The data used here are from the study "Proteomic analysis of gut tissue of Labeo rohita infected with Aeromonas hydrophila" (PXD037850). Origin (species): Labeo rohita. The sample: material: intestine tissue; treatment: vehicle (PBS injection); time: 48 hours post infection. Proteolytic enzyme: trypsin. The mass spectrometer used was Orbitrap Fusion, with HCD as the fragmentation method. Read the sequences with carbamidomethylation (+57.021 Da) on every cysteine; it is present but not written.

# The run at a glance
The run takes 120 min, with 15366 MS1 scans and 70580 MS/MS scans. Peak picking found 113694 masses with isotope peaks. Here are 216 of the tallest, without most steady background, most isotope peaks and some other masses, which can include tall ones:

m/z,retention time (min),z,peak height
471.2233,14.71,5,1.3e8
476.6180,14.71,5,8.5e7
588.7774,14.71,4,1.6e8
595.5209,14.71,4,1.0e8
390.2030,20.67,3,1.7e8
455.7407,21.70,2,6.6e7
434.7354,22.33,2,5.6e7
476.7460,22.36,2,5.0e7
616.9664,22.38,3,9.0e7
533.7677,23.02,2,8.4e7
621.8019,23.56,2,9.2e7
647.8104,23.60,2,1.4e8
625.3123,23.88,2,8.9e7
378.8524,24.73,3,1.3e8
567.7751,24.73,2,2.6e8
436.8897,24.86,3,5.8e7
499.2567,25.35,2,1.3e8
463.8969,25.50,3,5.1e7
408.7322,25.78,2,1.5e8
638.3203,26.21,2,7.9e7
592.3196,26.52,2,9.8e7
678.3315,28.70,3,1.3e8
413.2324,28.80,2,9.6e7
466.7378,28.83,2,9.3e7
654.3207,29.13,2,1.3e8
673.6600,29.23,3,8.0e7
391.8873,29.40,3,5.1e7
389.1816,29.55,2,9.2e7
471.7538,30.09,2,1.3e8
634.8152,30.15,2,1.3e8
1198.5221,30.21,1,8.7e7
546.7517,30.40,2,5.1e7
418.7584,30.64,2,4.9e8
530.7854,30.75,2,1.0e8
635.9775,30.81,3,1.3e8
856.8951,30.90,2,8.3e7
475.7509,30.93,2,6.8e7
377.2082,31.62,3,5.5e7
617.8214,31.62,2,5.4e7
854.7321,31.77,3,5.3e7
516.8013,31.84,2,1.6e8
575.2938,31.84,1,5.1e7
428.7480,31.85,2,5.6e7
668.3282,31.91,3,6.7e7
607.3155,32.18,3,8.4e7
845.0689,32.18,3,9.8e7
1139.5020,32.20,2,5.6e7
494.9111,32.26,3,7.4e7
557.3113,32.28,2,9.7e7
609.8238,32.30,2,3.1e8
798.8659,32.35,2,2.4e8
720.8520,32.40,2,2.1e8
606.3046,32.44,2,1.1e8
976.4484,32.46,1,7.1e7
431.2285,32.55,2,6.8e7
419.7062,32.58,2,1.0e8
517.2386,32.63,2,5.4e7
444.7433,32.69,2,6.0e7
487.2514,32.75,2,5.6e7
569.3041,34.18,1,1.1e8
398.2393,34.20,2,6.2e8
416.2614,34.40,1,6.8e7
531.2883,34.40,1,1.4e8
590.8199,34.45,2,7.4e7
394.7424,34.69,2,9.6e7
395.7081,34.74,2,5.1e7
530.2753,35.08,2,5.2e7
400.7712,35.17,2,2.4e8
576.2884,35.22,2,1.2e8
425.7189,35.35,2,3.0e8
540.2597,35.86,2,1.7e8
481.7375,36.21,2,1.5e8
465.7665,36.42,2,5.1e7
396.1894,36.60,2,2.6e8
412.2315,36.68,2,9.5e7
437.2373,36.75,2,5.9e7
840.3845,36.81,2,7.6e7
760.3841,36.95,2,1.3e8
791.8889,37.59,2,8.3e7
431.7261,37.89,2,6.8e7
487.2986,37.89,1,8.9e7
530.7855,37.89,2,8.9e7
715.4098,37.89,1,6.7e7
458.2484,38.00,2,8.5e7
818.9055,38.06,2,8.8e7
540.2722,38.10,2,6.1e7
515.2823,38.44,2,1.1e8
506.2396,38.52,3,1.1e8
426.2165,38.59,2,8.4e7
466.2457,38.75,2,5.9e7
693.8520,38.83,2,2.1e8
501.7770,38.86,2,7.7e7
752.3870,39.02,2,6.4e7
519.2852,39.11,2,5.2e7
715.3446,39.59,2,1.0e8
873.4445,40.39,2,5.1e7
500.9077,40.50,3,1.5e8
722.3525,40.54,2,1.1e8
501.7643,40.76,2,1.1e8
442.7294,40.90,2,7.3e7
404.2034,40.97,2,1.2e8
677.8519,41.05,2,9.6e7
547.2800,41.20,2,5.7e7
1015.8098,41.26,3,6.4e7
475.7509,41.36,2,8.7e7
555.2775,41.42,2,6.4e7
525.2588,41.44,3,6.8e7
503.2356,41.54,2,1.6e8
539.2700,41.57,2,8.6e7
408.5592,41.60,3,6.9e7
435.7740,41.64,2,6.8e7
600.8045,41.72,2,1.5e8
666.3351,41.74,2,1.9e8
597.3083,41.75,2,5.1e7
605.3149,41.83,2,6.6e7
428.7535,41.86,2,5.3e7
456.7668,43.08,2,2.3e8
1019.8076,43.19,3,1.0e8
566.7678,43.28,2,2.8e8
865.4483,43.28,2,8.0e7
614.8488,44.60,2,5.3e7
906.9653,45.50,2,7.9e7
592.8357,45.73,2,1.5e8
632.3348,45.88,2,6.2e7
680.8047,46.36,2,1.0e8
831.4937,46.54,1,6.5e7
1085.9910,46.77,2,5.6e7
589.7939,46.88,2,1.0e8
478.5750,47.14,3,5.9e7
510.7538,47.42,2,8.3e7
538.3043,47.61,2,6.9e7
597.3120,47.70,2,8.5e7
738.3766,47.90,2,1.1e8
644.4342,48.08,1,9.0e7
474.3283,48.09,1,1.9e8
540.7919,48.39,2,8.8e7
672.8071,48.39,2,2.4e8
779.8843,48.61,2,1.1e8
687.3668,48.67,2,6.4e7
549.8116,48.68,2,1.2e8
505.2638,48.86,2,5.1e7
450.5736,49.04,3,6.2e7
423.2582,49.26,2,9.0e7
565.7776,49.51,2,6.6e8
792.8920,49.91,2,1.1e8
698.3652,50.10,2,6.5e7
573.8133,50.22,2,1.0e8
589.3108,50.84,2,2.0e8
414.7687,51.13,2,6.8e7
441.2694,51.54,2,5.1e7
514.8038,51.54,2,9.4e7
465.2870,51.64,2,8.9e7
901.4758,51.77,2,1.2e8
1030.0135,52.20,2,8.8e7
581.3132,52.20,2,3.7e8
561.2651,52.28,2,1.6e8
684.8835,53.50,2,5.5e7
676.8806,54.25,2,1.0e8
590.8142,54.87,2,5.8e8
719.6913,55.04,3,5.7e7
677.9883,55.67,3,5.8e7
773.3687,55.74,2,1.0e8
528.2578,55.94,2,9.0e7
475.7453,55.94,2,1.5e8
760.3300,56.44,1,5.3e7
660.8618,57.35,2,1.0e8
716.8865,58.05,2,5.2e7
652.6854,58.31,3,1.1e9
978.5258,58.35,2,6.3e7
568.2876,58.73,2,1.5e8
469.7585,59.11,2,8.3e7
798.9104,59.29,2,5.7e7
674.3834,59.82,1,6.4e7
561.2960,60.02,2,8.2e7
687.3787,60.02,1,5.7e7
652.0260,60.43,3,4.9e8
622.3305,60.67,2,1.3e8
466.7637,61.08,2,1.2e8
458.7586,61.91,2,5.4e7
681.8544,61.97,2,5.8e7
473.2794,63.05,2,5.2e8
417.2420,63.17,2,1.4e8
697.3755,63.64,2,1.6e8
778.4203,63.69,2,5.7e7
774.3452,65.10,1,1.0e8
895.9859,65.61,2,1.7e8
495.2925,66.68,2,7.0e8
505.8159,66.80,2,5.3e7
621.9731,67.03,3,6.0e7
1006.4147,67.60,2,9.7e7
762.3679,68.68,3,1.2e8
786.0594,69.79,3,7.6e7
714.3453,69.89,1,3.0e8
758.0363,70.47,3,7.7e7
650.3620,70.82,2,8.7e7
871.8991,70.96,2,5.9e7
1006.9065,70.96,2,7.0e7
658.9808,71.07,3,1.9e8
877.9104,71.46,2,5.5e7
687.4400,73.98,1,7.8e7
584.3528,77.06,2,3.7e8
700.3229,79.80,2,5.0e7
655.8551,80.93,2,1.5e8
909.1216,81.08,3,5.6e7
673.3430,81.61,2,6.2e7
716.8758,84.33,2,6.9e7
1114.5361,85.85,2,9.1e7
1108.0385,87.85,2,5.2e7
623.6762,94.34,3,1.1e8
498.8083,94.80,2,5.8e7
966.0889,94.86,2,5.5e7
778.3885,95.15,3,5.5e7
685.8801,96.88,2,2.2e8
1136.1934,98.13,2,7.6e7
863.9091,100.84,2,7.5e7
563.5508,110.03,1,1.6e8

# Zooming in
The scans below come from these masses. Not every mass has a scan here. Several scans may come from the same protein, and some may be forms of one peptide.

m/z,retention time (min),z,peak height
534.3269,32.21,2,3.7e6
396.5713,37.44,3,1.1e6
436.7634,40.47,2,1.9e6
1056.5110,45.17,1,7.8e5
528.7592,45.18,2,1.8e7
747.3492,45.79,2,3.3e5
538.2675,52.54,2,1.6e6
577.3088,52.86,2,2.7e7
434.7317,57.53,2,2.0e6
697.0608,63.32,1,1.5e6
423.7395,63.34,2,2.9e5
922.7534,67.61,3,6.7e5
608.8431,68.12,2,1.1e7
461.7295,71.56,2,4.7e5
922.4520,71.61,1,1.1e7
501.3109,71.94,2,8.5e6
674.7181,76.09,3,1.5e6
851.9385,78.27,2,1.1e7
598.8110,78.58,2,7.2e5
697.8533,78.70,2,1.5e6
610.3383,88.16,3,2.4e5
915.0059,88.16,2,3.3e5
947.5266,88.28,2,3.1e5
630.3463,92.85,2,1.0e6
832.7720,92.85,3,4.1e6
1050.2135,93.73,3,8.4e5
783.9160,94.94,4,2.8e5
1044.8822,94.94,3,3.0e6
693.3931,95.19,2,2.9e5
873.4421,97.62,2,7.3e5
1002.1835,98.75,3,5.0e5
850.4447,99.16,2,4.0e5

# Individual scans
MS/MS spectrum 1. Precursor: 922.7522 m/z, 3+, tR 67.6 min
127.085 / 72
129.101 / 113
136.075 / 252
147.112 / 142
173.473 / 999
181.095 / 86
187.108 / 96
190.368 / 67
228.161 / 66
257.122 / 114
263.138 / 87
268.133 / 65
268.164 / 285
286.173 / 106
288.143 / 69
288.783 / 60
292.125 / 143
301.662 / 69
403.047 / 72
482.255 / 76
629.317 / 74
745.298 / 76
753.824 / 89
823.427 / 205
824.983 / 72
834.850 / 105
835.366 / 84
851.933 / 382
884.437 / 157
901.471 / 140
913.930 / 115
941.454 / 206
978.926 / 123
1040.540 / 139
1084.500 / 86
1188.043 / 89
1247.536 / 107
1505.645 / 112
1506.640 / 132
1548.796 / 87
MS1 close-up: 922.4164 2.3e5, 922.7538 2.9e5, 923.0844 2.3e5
Fragment matches: no assignments
Top hit: no confident match

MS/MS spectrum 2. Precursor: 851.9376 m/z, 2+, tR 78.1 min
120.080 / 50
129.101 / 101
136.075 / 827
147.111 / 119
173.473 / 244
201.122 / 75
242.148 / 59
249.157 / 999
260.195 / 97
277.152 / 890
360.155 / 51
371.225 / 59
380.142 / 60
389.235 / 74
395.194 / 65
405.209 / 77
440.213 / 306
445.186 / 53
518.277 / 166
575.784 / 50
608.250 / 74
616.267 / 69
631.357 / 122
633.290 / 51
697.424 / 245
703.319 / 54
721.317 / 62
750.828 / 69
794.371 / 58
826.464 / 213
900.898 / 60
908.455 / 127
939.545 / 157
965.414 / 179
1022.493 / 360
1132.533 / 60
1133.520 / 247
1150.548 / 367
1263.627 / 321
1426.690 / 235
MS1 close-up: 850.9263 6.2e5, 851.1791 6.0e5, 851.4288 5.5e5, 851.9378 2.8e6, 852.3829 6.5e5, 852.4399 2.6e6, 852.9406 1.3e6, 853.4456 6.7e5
Fragment matches:
- y1-18, 129.101
- imm. Y, 136.075
- y1, 147.111
- LQ internal, 242.148
- a2, 249.157
- y2, 260.195
- b2, 277.152
- y3-18, 371.225
- y3, 389.235
- YLQ internal, 405.209
- b3, 440.213
- y4, 518.277
- y9(2+), 575.784
- y5, 631.357
- y7, 908.455
- y8, 1022.493
- y9, 1150.548
- y11, 1426.690
Top hit: YLYLQNNYIEEIK (0.99)

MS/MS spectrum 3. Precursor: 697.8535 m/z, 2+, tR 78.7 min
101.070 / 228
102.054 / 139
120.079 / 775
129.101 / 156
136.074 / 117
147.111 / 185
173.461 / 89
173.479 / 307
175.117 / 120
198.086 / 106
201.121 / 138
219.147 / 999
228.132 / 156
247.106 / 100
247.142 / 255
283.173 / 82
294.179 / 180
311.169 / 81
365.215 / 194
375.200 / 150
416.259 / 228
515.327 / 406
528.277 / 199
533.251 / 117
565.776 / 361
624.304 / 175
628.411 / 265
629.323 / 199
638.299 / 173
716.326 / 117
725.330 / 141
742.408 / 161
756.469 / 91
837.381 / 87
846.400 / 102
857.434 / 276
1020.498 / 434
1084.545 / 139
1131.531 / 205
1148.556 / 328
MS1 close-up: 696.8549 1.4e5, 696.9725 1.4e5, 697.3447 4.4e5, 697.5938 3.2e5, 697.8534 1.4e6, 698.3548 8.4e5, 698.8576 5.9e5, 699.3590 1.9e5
Fragment matches:
- imm. Q, 101.070
- imm. F, 120.079
- y1-18, 129.101
- imm. Y, 136.074
- y1, 147.111
- a2, 219.147
- VQ internal, 228.132
- b2, 247.142
- y2, 294.179
- y3, 365.215
- b3, 375.200
- y4, 528.277
- y9-18(2+), 565.776
- y5, 629.323
- y6, 742.408
- y7, 857.434
- y8, 1020.498
- y9-17, 1131.531
- y9, 1148.556
Top hit: FVQYDLTYAFK (0.99)

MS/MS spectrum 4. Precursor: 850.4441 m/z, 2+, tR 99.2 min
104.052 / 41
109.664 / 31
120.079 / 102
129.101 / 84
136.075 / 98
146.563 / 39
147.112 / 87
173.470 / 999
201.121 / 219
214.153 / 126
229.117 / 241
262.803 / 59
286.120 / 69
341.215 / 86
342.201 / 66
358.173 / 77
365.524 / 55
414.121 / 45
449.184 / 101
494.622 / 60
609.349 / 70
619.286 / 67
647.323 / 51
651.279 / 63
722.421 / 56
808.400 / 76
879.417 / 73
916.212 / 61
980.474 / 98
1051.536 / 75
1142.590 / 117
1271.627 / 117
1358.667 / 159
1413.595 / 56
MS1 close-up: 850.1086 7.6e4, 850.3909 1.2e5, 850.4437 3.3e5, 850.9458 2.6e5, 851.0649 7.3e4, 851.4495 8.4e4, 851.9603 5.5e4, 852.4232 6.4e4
Fragment matches:
- imm. F, 120.079
- y1-18, 129.101
- imm. Y, 136.075
- y1, 147.112
- a2, 201.121
- b2, 229.117
- b3, 342.201
- y5, 609.349
- y9, 1142.590
- y10, 1271.627
- y11, 1358.667
Top hit: DLLSEYQELTFLTK (0.90)

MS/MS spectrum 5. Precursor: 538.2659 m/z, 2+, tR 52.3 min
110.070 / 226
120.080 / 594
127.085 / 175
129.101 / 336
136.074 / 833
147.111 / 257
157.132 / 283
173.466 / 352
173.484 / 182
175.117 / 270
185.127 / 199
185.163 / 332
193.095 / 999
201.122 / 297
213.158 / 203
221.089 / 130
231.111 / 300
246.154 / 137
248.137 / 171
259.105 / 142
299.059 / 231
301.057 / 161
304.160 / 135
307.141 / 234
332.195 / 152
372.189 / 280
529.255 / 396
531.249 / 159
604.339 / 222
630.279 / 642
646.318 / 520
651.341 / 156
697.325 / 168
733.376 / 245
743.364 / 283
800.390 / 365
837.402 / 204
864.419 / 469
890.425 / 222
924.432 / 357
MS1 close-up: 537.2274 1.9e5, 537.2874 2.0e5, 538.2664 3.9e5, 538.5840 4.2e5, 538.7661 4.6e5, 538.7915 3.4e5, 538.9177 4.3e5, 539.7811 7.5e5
Fragment matches:
- imm. F, 120.080
- y1-18, 129.101
- y1, 147.111
- a2, 248.137
- b2-17, 259.105
- y2, 307.141
- y6(2+), 372.189
- prec-18(2+), 529.255
- y4-18, 531.249
- y5, 646.318
- y6, 743.364
- y7, 800.390
Top hit: QFGPPELCK (0.99)

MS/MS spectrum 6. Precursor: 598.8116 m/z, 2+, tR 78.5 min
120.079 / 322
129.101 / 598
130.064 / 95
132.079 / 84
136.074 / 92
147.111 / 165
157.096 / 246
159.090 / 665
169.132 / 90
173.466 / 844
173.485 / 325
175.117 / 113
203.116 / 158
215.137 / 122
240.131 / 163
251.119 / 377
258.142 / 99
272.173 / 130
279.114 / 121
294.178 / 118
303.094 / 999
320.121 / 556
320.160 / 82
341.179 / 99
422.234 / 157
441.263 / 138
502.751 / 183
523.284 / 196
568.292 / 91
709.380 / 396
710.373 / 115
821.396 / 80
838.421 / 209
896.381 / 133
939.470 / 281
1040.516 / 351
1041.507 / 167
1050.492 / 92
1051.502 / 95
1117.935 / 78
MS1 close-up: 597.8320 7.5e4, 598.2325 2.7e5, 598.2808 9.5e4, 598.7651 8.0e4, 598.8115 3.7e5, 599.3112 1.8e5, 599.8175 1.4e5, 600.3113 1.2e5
Fragment matches:
- imm. F, 120.079
- a1, 129.101
- y1, 147.111
- b1, 157.096
- b2-18, 240.131
- b2, 258.142
- y2, 294.178
- b3-18, 341.179
- y4, 422.234
- y5, 523.284
- y7, 709.380
- y8-17, 821.396
- y8, 838.421
- y9, 939.470
- y10, 1040.516
- b10, 1050.492
- b10 M+1, 1051.502
Top hit: [+43.0058]-LTTESVTGAFK (0.90)

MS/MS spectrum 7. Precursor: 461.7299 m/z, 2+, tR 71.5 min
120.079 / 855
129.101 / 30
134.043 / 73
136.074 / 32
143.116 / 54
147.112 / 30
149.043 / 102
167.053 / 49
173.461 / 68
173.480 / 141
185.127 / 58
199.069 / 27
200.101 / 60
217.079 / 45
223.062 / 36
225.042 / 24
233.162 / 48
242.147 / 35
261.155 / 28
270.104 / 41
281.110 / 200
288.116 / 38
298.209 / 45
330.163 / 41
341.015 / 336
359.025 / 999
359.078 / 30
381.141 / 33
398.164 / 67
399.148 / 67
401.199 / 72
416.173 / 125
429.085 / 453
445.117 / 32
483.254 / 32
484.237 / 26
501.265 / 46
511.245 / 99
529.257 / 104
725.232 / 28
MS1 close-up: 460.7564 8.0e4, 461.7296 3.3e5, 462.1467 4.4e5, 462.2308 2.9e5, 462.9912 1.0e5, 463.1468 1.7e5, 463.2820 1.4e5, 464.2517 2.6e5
Fragment matches:
- imm. F, 120.079
- y1, 134.043
- b2, 200.101
- b3-17, 270.104
- y2, 281.110
- ASE internal, 288.116
- SEI internal, 330.163
- b4-18, 398.164
- b4-17, 399.148
- ASEI internal, 401.199
- b4, 416.173
- a5, 501.265
- b5-18, 511.245
- b5, 529.257
Top hit: QASEIIFD (0.99)

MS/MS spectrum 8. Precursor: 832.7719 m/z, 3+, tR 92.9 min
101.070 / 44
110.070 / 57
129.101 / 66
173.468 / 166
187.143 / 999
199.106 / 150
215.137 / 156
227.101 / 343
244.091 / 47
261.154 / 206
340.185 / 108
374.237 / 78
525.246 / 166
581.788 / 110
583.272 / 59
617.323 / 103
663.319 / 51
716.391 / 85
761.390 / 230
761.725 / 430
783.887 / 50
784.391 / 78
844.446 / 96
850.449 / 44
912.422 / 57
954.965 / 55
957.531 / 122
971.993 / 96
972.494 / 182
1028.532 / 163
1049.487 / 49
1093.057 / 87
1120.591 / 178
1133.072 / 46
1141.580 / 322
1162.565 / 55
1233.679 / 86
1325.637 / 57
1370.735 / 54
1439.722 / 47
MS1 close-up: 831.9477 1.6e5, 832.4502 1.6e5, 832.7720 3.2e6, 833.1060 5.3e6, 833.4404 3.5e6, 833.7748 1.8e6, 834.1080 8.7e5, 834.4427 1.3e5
Fragment matches:
- imm. Q, 101.070
- imm. H, 110.070
- y1-18, 129.101
- a2, 187.143
- PE-28 internal, 199.106
- b2, 215.137
- PE internal, 227.101
- NE internal, 244.091
- y2, 261.154
- IPE internal, 340.185
- y3, 374.237
- PEINE internal, 583.272
- y5, 617.323
- y6, 716.391
- y19(3+), 761.390
- y19(3+) M+1, 761.725
- y7, 844.446
- y14(2+), 850.449
- y8, 957.531
- y16(2+), 971.993
- y16(2+) M+1, 972.494
- y17(2+), 1028.532
- y18(2+), 1093.057
- y9, 1120.591
- y19-17(2+), 1133.072
- y19(2+), 1141.580
- y10, 1233.679
- y11, 1370.735
Top hit: TIPEINESLEHLYLQVNEINK (0.99)

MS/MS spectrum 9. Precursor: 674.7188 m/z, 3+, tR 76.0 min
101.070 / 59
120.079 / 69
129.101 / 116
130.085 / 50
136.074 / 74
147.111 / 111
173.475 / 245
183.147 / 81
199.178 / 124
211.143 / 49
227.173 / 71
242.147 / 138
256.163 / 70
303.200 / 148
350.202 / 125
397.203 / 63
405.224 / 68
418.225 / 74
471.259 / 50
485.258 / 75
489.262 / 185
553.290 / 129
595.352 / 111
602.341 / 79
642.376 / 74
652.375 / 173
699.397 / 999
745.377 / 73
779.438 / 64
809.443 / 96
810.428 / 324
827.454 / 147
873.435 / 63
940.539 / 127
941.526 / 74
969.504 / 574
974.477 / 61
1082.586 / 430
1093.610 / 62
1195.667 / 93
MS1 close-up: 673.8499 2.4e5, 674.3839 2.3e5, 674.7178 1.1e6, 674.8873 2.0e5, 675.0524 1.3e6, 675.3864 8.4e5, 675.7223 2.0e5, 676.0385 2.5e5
Fragment matches:
- imm. Q, 101.070
- y1-18, 129.101
- y1-17, 130.085
- imm. Y, 136.074
- y1, 147.111
- PI-28 internal, 183.147
- LL-28 internal, 199.178
- PI internal, 211.143
- LL internal, 227.173
- LQ internal, 242.147
- VVG internal, 256.163
- y3, 303.200
- y7(2+), 350.202
- PIAD internal, 397.203
- y8-18(2+), 405.224
- y4, 418.225
- y5-18, 471.259
- b10(2+), 485.258
- y5, 489.262
- PIADGV internal, 553.290
- b6, 595.352
- y6, 602.341
- b7, 652.375
- y7, 699.397
- y8-18, 809.443
- y8-17, 810.428
- y8, 827.454
- y9, 940.539
- b10, 969.504
- b11, 1082.586
- y11-17, 1093.610
- b12, 1195.667
Top hit: KGPNVVGPYGLLQPIADGVK (0.99)

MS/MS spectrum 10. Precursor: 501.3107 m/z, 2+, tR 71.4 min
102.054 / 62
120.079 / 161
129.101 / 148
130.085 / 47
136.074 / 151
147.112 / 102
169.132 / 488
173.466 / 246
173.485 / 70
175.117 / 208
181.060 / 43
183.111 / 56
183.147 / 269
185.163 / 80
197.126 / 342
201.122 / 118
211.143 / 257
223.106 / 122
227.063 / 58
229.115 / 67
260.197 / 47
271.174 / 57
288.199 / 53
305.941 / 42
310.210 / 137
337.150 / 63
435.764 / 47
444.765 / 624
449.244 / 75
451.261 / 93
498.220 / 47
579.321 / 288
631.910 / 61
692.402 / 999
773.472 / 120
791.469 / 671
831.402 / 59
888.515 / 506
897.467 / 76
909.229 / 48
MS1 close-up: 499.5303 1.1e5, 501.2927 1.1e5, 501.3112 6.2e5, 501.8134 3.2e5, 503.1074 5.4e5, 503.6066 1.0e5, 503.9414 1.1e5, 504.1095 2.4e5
Fragment matches:
- imm. Y, 136.074
- PV-28 internal, 169.132
- y1, 175.117
- a2, 183.147
- PV internal, 197.126
- b2, 211.143
- y2-17, 271.174
- y2, 288.199
- b3, 310.210
- y7(2+), 444.765
- y3, 451.261
- y4, 579.321
- y5, 692.402
- y6, 791.469
- y7, 888.515
Top hit: LPVLQYLR (0.99)

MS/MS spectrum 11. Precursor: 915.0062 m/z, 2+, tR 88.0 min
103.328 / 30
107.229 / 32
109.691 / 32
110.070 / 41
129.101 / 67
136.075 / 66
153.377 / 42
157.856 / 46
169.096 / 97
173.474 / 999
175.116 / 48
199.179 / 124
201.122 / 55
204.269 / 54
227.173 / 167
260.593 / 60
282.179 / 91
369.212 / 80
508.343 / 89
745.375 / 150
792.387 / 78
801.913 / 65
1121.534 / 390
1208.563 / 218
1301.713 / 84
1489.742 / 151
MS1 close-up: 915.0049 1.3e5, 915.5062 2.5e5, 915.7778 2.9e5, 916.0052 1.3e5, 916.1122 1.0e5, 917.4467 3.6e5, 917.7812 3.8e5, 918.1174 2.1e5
Fragment matches:
- PA internal, 169.096
- y1, 175.116
- a2, 199.179
- LS internal, 201.122
- b2, 227.173
- LPA internal, 282.179
- PALS internal, 369.212
- b5, 508.343
- y14(2+), 745.375
- y7, 792.387
- y15(2+), 801.913
- y10, 1121.534
- y11, 1208.563
- y14, 1489.742
Top hit: ILLPALSPTMTMGTVQR (0.90)

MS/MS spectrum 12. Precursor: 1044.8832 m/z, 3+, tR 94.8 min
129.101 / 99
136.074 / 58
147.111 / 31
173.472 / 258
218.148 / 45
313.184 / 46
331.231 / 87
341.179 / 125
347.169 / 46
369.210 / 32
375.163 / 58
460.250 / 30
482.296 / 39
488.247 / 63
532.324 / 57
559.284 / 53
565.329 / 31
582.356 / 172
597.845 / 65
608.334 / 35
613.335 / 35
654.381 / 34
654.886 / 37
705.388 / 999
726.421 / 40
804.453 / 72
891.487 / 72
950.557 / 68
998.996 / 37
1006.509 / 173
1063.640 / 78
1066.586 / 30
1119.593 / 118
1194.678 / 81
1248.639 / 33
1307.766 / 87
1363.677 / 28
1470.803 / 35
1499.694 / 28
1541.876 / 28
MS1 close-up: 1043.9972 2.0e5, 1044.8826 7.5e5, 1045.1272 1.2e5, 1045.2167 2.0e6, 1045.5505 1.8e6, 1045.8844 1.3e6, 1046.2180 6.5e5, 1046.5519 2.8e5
Fragment matches:
- y1-18, 129.101
- imm. Y, 136.074
- y1, 147.111
- y2, 218.148
- y3, 331.231
- PSGV internal, 341.179
- PASL internal, 369.210
- PGGY internal, 375.163
- PASLL internal, 482.296
- PGGYL internal, 488.247
- b11(2+), 532.324
- PGGYLA internal, 559.284
- b6-17, 565.329
- b6, 582.356
- b12(2+), 597.845
- y6, 608.334
- PASLLM internal, 613.335
- b13(2+), 654.381
- b13(2+) M+1, 654.886
- y7, 705.388
- y8, 804.453
- y9, 891.487
- b10, 950.557
- b19-17(2+), 998.996
- y10, 1006.509
- b11, 1063.640
- y11, 1119.593
- b12, 1194.678
- y12, 1248.639
- b13, 1307.766
Top hit: KLPSGVPASLLMLYADNNEIDSVPGGYLAK (0.99)

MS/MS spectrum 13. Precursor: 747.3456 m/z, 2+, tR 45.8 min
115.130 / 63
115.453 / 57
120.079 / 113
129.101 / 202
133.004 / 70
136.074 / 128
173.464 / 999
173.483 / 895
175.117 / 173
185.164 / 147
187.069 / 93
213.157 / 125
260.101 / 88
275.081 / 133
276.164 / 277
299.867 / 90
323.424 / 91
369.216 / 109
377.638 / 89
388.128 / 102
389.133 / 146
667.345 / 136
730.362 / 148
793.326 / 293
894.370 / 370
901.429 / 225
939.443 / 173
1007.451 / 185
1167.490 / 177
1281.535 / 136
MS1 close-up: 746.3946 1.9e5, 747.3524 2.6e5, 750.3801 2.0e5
Fragment matches:
- y1, 175.117
- a2, 185.164
- b2, 213.157
- y2, 276.164
- y7, 793.326
- y8, 894.370
- y9, 1007.451
- y10, 1167.490
- y11, 1281.535
Top hit: LVNCLTGETDDTR (0.99)

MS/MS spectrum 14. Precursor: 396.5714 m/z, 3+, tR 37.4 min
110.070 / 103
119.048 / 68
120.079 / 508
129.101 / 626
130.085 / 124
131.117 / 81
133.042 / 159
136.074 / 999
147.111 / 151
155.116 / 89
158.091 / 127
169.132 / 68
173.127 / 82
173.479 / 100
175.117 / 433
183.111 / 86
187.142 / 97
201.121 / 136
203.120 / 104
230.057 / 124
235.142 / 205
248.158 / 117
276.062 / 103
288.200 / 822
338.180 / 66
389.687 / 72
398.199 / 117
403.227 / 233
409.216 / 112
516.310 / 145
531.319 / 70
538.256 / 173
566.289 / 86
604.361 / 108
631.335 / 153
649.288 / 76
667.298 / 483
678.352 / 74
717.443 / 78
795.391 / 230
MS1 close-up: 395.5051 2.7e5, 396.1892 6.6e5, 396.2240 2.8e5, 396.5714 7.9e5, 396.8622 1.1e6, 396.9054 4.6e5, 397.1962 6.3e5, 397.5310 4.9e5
Fragment matches:
- y1-18, 129.101
- y1-17, 130.085
- y1, 147.111
- y2, 248.158
- y5, 604.361
- y6, 717.443
Top hit: IQAGTIDKLTK (0.90)

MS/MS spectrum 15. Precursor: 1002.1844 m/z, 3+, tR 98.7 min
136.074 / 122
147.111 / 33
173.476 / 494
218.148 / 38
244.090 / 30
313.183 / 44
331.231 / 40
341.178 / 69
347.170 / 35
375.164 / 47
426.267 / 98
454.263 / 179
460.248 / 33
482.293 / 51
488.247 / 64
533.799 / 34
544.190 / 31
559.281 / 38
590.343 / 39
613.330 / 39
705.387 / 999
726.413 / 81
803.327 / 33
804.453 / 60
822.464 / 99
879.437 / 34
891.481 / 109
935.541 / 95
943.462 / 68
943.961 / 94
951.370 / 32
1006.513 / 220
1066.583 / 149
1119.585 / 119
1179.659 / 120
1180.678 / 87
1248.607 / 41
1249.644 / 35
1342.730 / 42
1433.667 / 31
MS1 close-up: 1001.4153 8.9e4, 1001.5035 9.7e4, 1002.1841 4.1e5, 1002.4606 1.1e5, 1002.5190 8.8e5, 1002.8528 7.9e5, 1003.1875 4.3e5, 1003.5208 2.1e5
Against scan 12, this peptide measures about 128.10 Da lighter. The peaks in common include scan 12's y1, y2, y3, y7, y8, y9, y10 and y11. Shifted by that mass: that scan's b6 to 454.263 (b5 here), b10 to 822.464 (b9 here), b11 to 935.541 (b10 here), b12 to 1066.583 (b11 here), b13 to 1179.659 (b12 here).
Fragment matches:
- imm. Y, 136.074
- y1, 147.111
- y2, 218.148
- NE internal, 244.090
- y3, 331.231
- PSGV internal, 341.178
- PGGY internal, 375.164
- a5, 426.267
- b5, 454.263
- PASLL internal, 482.293
- PGGYL internal, 488.247
- PGGYLA internal, 559.281
- PASLLM internal, 613.330
- y7, 705.387
- y8, 804.453
- b9, 822.464
- y9, 891.481
- b10, 935.541
- y10, 1006.513
- b11, 1066.583
- y11, 1119.585
- b12, 1179.659
- b13, 1342.730
Top hit: LPSGVPASLLMLYADNNEIDSVPGGYLAK (0.99)

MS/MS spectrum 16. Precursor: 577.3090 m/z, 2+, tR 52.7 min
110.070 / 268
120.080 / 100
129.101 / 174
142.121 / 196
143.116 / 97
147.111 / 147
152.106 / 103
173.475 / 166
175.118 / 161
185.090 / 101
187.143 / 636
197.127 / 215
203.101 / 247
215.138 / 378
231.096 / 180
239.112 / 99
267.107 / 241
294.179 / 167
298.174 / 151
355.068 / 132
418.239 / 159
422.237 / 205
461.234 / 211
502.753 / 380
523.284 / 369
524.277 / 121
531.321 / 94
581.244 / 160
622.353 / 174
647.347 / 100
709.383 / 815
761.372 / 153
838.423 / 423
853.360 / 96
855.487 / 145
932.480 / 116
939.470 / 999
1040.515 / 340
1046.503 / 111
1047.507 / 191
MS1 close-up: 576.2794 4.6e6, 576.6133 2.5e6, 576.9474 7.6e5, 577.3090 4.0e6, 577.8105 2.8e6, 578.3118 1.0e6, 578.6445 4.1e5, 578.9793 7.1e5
Against scan 6, the neutral mass is about 43.01 Da lighter. The peaks in common include that scan's y1, y2, y4, y5, y7, y8, y9 and y10. Moved by the same mass: that scan's b2 to 215.138.
Fragment matches:
- imm. F, 120.080
- y1-18, 129.101
- y1, 147.111
- TT-18 internal, 185.090
- a2, 187.143
- b2-18, 197.127
- TT internal, 203.101
- b2, 215.138
- TE internal, 231.096
- y2, 294.179
- b3-18, 298.174
- y4, 422.237
- y9-18(2+), 461.234
- y5, 523.284
- y6, 622.353
- y7, 709.383
- y8, 838.423
- y9, 939.470
- y10, 1040.515
Top hit: LTTESVTGAFK (0.99)

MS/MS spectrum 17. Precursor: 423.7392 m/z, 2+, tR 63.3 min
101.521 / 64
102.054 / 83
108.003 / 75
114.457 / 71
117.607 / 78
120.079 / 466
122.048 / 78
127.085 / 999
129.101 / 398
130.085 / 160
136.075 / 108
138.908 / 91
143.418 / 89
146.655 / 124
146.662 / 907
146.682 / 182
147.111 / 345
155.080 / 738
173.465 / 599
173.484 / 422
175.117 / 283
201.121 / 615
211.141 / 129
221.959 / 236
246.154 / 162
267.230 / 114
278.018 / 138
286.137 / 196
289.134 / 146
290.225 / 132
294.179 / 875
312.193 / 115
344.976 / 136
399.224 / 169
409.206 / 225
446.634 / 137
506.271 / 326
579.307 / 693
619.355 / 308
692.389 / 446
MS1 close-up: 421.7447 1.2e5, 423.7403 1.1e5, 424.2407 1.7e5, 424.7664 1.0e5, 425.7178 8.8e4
Fragment matches:
- imm. F, 120.079
- a2, 127.085
- y1-18, 129.101
- y1-17, 130.085
- y1, 147.111
- b2, 155.080
- PL internal, 211.141
- GID internal, 286.137
- y2, 294.179
- y3, 409.206
- y5, 579.307
- y6, 692.389
Top hit: GPLGIDFK (0.98)

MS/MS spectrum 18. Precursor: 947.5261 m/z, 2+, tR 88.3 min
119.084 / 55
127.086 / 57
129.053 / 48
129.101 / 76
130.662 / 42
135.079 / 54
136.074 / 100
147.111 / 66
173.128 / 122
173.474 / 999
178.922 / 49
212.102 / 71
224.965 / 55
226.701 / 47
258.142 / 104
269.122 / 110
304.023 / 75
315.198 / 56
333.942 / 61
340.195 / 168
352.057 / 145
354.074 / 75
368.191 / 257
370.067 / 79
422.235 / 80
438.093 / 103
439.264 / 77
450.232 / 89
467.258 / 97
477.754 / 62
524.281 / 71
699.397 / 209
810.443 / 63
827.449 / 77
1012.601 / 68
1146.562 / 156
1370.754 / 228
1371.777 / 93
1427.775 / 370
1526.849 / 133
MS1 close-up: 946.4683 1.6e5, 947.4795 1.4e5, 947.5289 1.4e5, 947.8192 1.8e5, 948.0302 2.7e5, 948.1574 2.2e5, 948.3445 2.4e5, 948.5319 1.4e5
Relative to scan 9, this peptide measures about 128.10 Da lighter. The peaks in common include scan 9's y1, y7 and y8. Moved by the same mass: that scan's b6 to 467.258 (b5 here), b7 to 524.281 (b6 here).
Fragment matches:
- a2, 127.086
- y1-18, 129.101
- imm. Y, 136.074
- y1, 147.111
- b3, 269.122
- a4, 340.195
- b4, 368.191
- a5, 439.264
- b5-17, 450.232
- b5, 467.258
- b6, 524.281
- y7, 699.397
- y8, 827.449
- y13, 1370.754
- y14, 1427.775
- y15, 1526.849
Top hit: GPNVVGPYGLLQPIADGVK (0.90)

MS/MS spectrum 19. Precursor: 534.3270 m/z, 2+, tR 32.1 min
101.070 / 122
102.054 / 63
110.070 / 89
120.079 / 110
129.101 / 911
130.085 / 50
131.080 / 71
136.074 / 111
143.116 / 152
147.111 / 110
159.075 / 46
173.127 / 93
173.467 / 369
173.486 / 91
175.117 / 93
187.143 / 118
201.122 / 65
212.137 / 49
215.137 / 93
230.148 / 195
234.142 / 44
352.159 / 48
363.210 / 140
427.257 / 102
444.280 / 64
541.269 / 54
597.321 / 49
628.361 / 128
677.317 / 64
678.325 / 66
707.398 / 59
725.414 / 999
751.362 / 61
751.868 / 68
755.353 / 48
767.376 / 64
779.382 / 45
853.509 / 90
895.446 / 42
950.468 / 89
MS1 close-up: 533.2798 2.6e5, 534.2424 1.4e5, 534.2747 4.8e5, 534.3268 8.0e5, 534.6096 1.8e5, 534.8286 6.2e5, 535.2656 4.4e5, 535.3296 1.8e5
Fragment matches:
- y1-18, 129.101
- y1-17, 130.085
- y1, 147.111
- a2, 187.143
- b2, 215.137
- y2, 234.142
- y7(2+), 363.210
- y8(2+), 427.257
- y4, 444.280
- y6, 628.361
- y7-18, 707.398
- y7, 725.414
- y8, 853.509
Top hit: LTKPPSPLSK (0.99)

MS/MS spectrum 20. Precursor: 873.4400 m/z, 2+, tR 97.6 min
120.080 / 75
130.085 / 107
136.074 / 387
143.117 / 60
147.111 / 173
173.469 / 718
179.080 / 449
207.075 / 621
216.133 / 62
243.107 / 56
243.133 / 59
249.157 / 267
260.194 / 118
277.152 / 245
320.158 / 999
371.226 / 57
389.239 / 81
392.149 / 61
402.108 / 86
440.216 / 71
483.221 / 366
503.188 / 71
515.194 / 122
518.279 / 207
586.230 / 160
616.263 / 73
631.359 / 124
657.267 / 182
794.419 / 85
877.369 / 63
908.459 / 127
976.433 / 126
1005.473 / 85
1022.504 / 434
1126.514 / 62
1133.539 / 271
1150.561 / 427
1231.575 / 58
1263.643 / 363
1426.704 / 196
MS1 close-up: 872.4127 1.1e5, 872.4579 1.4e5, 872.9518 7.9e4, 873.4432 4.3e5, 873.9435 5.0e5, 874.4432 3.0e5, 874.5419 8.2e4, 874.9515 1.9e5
Against scan 2, the neutral mass is about 43.00 Da heavier. Recurring here: scan 2's y2, y3, y4, y5, y7, y8, y9 and y11. Shifted by that mass: scan 2's b2 to 320.158, b3 to 483.221.
Fragment matches:
- y1-17, 130.085
- imm. Y, 136.074
- y1, 147.111
- a1, 179.080
- b1, 207.075
- QN internal, 243.107
- IE internal, 243.133
- LY-28 internal, 249.157
- y2, 260.194
- LY internal, 277.152
- b2, 320.158
- y3-18, 371.226
- y3, 389.239
- b3, 483.221
- y4, 518.279
- y5, 631.359
- y6, 794.419
- y7, 908.459
- y8-17, 1005.473
- y8, 1022.504
- y9-17, 1133.539
- y9, 1150.561
- y10, 1263.643
- y11, 1426.704
Top hit: [+43.0058]-YLYLQNNYIEEIK (0.90)

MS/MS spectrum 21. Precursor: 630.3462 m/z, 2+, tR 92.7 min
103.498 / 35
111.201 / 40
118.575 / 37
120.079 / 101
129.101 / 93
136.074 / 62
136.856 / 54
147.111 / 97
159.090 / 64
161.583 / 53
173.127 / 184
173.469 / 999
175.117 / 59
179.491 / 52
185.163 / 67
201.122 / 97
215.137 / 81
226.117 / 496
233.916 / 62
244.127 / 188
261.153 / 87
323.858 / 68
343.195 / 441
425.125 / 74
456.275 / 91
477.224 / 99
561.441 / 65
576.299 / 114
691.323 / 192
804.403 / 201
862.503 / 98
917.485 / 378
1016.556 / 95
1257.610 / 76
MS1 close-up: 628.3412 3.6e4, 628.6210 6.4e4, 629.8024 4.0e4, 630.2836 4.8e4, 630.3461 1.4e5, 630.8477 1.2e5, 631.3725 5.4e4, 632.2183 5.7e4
Fragment matches:
- y1-18, 129.101
- y1, 147.111
- b2-18, 226.117
- b2, 244.127
- y2, 261.153
- b3, 343.195
- b4, 456.275
- y4, 477.224
- y5, 576.299
- y6, 691.323
- y7, 804.403
- y8, 917.485
- y9, 1016.556
Top hit: [+43.0058]-SLVLLDVSENK (0.90)

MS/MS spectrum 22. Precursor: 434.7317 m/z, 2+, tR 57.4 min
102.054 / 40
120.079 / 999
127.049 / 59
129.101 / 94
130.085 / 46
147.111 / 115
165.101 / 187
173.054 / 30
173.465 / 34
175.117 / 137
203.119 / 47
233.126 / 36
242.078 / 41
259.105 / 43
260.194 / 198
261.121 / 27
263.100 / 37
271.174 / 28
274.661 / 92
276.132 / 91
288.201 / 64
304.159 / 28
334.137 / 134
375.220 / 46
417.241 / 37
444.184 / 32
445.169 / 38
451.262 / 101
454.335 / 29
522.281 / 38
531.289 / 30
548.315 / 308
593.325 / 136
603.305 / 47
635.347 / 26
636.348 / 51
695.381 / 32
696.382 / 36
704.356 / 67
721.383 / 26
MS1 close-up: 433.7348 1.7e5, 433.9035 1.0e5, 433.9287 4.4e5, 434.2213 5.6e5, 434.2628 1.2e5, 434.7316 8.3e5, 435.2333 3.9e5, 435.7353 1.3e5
Fragment matches:
- imm. F, 120.079
- y1-18, 129.101
- y1-17, 130.085
- y1, 147.111
- b2-17, 259.105
- y2, 260.194
- FD internal, 263.100
- b2, 276.132
- AFD internal, 334.137
- y3, 375.220
- y5, 593.325
- y6-17, 704.356
- y6, 721.383
Top hit: FQAFDIK (0.98)

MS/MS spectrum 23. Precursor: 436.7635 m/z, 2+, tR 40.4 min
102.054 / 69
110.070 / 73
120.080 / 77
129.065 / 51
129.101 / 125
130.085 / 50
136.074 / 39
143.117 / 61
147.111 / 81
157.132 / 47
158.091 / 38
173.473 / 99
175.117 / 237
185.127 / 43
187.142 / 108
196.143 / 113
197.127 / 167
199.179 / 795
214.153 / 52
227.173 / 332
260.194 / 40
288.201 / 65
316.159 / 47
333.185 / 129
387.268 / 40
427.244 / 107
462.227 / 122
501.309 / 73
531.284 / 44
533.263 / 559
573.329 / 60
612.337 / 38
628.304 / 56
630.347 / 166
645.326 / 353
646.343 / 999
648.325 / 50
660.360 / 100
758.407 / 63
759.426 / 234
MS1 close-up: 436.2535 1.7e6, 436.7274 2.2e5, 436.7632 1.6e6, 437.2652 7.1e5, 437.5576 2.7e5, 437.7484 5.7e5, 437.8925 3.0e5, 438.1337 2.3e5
Fragment matches:
- imm. E, 102.054
- IA-28 internal, 157.132
- y1-17, 158.091
- y1, 175.117
- IA internal, 185.127
- a2, 199.179
- b2, 227.173
- y3-17, 316.159
- y3, 333.185
- y4, 462.227
- y5, 533.263
- y6, 646.343
- y7, 759.426
Top hit: ILIAEGTR (0.99)

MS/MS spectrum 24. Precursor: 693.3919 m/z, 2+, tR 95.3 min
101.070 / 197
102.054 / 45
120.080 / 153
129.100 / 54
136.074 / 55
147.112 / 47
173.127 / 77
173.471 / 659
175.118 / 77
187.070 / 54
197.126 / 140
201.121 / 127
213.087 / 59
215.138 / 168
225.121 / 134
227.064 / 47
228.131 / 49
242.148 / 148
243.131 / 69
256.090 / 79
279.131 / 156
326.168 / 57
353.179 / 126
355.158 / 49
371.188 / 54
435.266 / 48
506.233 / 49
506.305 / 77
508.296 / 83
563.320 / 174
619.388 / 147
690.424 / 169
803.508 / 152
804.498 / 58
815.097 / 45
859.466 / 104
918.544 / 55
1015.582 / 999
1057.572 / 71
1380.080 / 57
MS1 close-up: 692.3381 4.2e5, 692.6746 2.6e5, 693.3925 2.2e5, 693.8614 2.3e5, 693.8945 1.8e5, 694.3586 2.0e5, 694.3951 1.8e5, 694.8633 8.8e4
Fragment matches:
- imm. Q, 101.070
- a1, 102.054
- imm. F, 120.080
- y1, 175.118
- PD internal, 213.087
- a2, 215.138
- b2-18, 225.121
- LQ internal, 242.148
- b2, 243.131
- PDL internal, 326.168
- b3-18, 353.179
- b3, 371.188
- y3, 435.266
- y4, 506.305
- y9(2+), 508.296
- y10-18(2+), 563.320
- y5, 619.388
- y6, 690.424
- y7, 803.508
- y9, 1015.582
Top hit: ELQPDLALAFLR (0.99)

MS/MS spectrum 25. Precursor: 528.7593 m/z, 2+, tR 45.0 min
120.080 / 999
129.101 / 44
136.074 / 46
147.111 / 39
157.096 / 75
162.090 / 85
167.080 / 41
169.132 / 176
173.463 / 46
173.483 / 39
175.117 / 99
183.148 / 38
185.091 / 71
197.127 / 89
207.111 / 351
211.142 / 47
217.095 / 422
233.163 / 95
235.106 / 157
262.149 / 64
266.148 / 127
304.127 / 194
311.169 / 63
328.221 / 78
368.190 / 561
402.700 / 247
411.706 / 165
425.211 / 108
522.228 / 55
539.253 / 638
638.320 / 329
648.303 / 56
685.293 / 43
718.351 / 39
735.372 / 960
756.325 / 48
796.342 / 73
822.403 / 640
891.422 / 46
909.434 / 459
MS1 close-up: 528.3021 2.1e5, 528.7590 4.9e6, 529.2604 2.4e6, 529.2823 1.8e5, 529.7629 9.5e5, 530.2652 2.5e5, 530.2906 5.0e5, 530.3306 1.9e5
Fragment matches:
- imm. F, 120.080
- imm. Y, 136.074
- SP-28 internal, 157.096
- SP-18 internal, 167.080
- PV-28 internal, 169.132
- y1, 175.117
- SP internal, 185.091
- PV internal, 197.127
- a2, 207.111
- b2-18, 217.095
- b2, 235.106
- y2, 262.149
- b3-18, 304.127
- PVN internal, 311.169
- y6(2+), 368.190
- y7-18(2+), 402.700
- y7(2+), 411.706
- y3, 425.211
- y4-17, 522.228
- y4, 539.253
- y5, 638.320
- y6-17, 718.351
- y6, 735.372
- y7, 822.403
- y8-18, 891.422
- y8, 909.434
Top hit: FSSPVNYSR (0.99)

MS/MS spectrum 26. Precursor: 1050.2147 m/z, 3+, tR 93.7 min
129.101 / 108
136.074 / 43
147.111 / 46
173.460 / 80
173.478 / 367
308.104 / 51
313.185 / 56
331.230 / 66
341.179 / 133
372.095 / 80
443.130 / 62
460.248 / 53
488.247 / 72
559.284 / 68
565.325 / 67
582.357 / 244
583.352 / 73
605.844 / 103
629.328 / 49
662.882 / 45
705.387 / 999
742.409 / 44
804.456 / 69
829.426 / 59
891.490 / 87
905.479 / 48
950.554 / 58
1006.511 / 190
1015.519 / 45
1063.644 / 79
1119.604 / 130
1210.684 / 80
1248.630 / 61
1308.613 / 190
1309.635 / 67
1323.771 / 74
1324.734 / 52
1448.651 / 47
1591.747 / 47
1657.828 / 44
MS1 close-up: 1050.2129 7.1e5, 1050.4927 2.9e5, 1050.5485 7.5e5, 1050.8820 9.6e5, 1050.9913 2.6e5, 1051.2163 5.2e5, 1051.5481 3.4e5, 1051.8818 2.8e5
Relative to scan 12, the neutral mass is about 15.99 Da heavier. Shared peaks include that scan's y1, y3, y7, y8, y9, y10, y11 and y12. Moved by the same mass, divided by the ion's charge: that scan's b12 to 1210.684, b12(2+) to 605.844, b13 to 1323.771.
Fragment matches:
- y1-18, 129.101
- imm. Y, 136.074
- y1, 147.111
- y3, 331.230
- PSGV internal, 341.179
- PGGYL internal, 488.247
- PGGYLA internal, 559.284
- b6-17, 565.325
- b6, 582.357
- b12(2+), 605.844
- PASLLM[+15.9949] internal, 629.328
- y7, 705.387
- y8, 804.456
- y9, 891.490
- b10, 950.554
- y10, 1006.511
- b19(2+), 1015.519
- b11, 1063.644
- y11, 1119.604
- b12, 1210.684
- y12, 1248.630
- b13, 1323.771
- y15, 1591.747
Top hit: KLPSGVPASLLM[+15.9949]LYADNNEIDSVPGGYLAK (0.90)

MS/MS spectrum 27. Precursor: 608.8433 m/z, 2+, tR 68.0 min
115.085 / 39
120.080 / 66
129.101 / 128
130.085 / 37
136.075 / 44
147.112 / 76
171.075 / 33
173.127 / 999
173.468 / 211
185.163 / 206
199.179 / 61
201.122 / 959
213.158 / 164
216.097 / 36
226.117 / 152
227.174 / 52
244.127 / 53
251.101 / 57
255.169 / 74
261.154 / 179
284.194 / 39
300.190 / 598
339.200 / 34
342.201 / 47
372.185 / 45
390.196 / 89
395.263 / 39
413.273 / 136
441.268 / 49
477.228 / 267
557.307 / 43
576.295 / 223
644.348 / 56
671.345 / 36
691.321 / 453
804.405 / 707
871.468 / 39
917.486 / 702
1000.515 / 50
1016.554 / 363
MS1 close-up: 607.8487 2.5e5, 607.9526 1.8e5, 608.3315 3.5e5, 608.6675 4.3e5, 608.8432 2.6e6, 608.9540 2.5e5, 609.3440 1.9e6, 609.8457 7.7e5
Relative to scan 21, this peptide measures about 43.01 Da lighter. Recurring here: scan 21's y1, y2, y4, y5, y6, y7, y8 and y9. Shifted by that mass: that scan's b2 to 201.122, b3 to 300.190, b4 to 413.273.
Fragment matches:
- y1-18, 129.101
- y1-17, 130.085
- y1, 147.112
- a2, 173.127
- LV-28 internal, 185.163
- LL-28 internal, 199.179
- b2, 201.122
- LV internal, 213.158
- LL internal, 227.174
- y2-17, 244.127
- y2, 261.154
- b3, 300.190
- LLD internal, 342.201
- y3-18, 372.185
- y3, 390.196
- b4-18, 395.263
- b4, 413.273
- VLLD internal, 441.268
- y4, 477.228
- y5, 576.295
- y6, 691.321
- y7, 804.405
- y8, 917.486
- y9, 1016.554
Top hit: SLVLLDVSENK (0.99)

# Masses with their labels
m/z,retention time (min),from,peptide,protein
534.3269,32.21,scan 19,LTKPPSPLSK,Lumican (A0A498ML95)
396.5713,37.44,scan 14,IQAGTIDKLTK,Lumican (A0A498ML95)
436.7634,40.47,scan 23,ILIAEGTR,Dihydrolipoamide acetyltransferase component of pyruvate dehydrogenase complex (A0ABQ8LN89)
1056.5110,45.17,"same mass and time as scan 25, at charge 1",FSSPVNYSR,Lumican (A0A498ML95)
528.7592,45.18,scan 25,FSSPVNYSR,Lumican (A0A498ML95)
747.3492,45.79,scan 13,LVNCLTGETDDTR,General transcription factor IIH subunit 1 (A0A498NSX8)
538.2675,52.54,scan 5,QFGPPELCK,Lysosome-associated membrane glyco 1-like protein (A0A498MJC7)
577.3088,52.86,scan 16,LTTESVTGAFK,Lumican (A0A498ML95)
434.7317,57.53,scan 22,FQAFDIK,Lysosome-associated membrane glyco 1-like protein (A0A498MJC7)
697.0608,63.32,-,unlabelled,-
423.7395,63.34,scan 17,GPLGIDFK,Ceramide transfer protein (A0ABQ8MQC4)
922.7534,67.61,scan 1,unlabelled,-
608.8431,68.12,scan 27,SLVLLDVSENK,Lumican (A0A498ML95)
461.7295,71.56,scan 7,QASEIIFD,Lumican (A0A498ML95)
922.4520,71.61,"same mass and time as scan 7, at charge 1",QASEIIFD,Lumican (A0A498ML95)
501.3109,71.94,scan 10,LPVLQYLR,Lumican (A0A498ML95)
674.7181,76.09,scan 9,KGPNVVGPYGLLQPIADGVK,ND1
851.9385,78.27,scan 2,YLYLQNNYIEEIK,Lumican (A0A498ML95)
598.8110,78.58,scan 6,[+43.0058]-LTTESVTGAFK,Lumican (A0A498ML95)
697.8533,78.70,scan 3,FVQYDLTYAFK,Lysosome-associated membrane glyco 1-like protein (A0A498MJC7)
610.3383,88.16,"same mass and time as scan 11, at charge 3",ILLPALSPTMTMGTVQR,Dihydrolipoamide acetyltransferase component of pyruvate dehydrogenase complex (A0ABQ8LN89)
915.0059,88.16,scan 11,ILLPALSPTMTMGTVQR,Dihydrolipoamide acetyltransferase component of pyruvate dehydrogenase complex (A0ABQ8LN89)
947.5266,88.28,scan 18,GPNVVGPYGLLQPIADGVK,ND1
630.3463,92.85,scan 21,[+43.0058]-SLVLLDVSENK,Lumican (A0A498ML95)
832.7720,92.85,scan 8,TIPEINESLEHLYLQVNEINK,Lumican (A0A498ML95)
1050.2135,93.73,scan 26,KLPSGVPASLLM[+15.9949]LYADNNEIDSVPGGYLAK,Lumican (A0A498ML95)
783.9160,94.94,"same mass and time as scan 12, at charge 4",KLPSGVPASLLMLYADNNEIDSVPGGYLAK,Lumican (A0A498ML95)
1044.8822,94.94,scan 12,KLPSGVPASLLMLYADNNEIDSVPGGYLAK,Lumican (A0A498ML95)
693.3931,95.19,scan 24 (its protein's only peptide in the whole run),ELQPDLALAFLR,SGT1-like protein (A0ABQ8N0C1) (rests on one peptide)
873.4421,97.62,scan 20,[+43.0058]-YLYLQNNYIEEIK,Lumican (A0A498ML95)
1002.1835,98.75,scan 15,LPSGVPASLLMLYADNNEIDSVPGGYLAK,Lumican (A0A498ML95)
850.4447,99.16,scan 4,DLLSEYQELTFLTK,General transcription factor IIH subunit 1 (A0A498NSX8)

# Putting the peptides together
- Scans 2, 6, 7, 8, 10, 12, 14, 15, 16, 19, 20, 21, 25, 26 and 27: 11 peptides of Lumican (ROHU_026584, A0A498ML95). These scans cover residues 74-86, 111-121, 132-141, 177-187, 191-201, 204-241, 274-294, 303-311 and 337-344 of its 344 residues.
- Scans 3, 5 and 22: 3 peptides of Lysosome-associated membrane glyco 1-like protein (ROHU_024028, A0A498MJC7). These scans cover residues 225-235, 282-288 and 291-299 of its 340 residues.
- Scans 4 and 13: 2 peptides of General transcription factor IIH subunit 1 (ROHU_014614, A0A498NSX8). These scans cover residues 11-24 and 128-140 of its 2494 residues.
- Scans 9 and 18: 2 peptides of NADH-ubiquinone oxidoreductase chain 1 (ND1, H9C4W4). These scans cover residues 41-60 of its 324 residues.
- Scans 11 and 23: 2 peptides of Dihydrolipoamide acetyltransferase component of pyruvate dehydrogenase complex (H4Q32_019419, A0ABQ8LN89). These scans cover residues 221-237 and 275-282 of its 582 residues.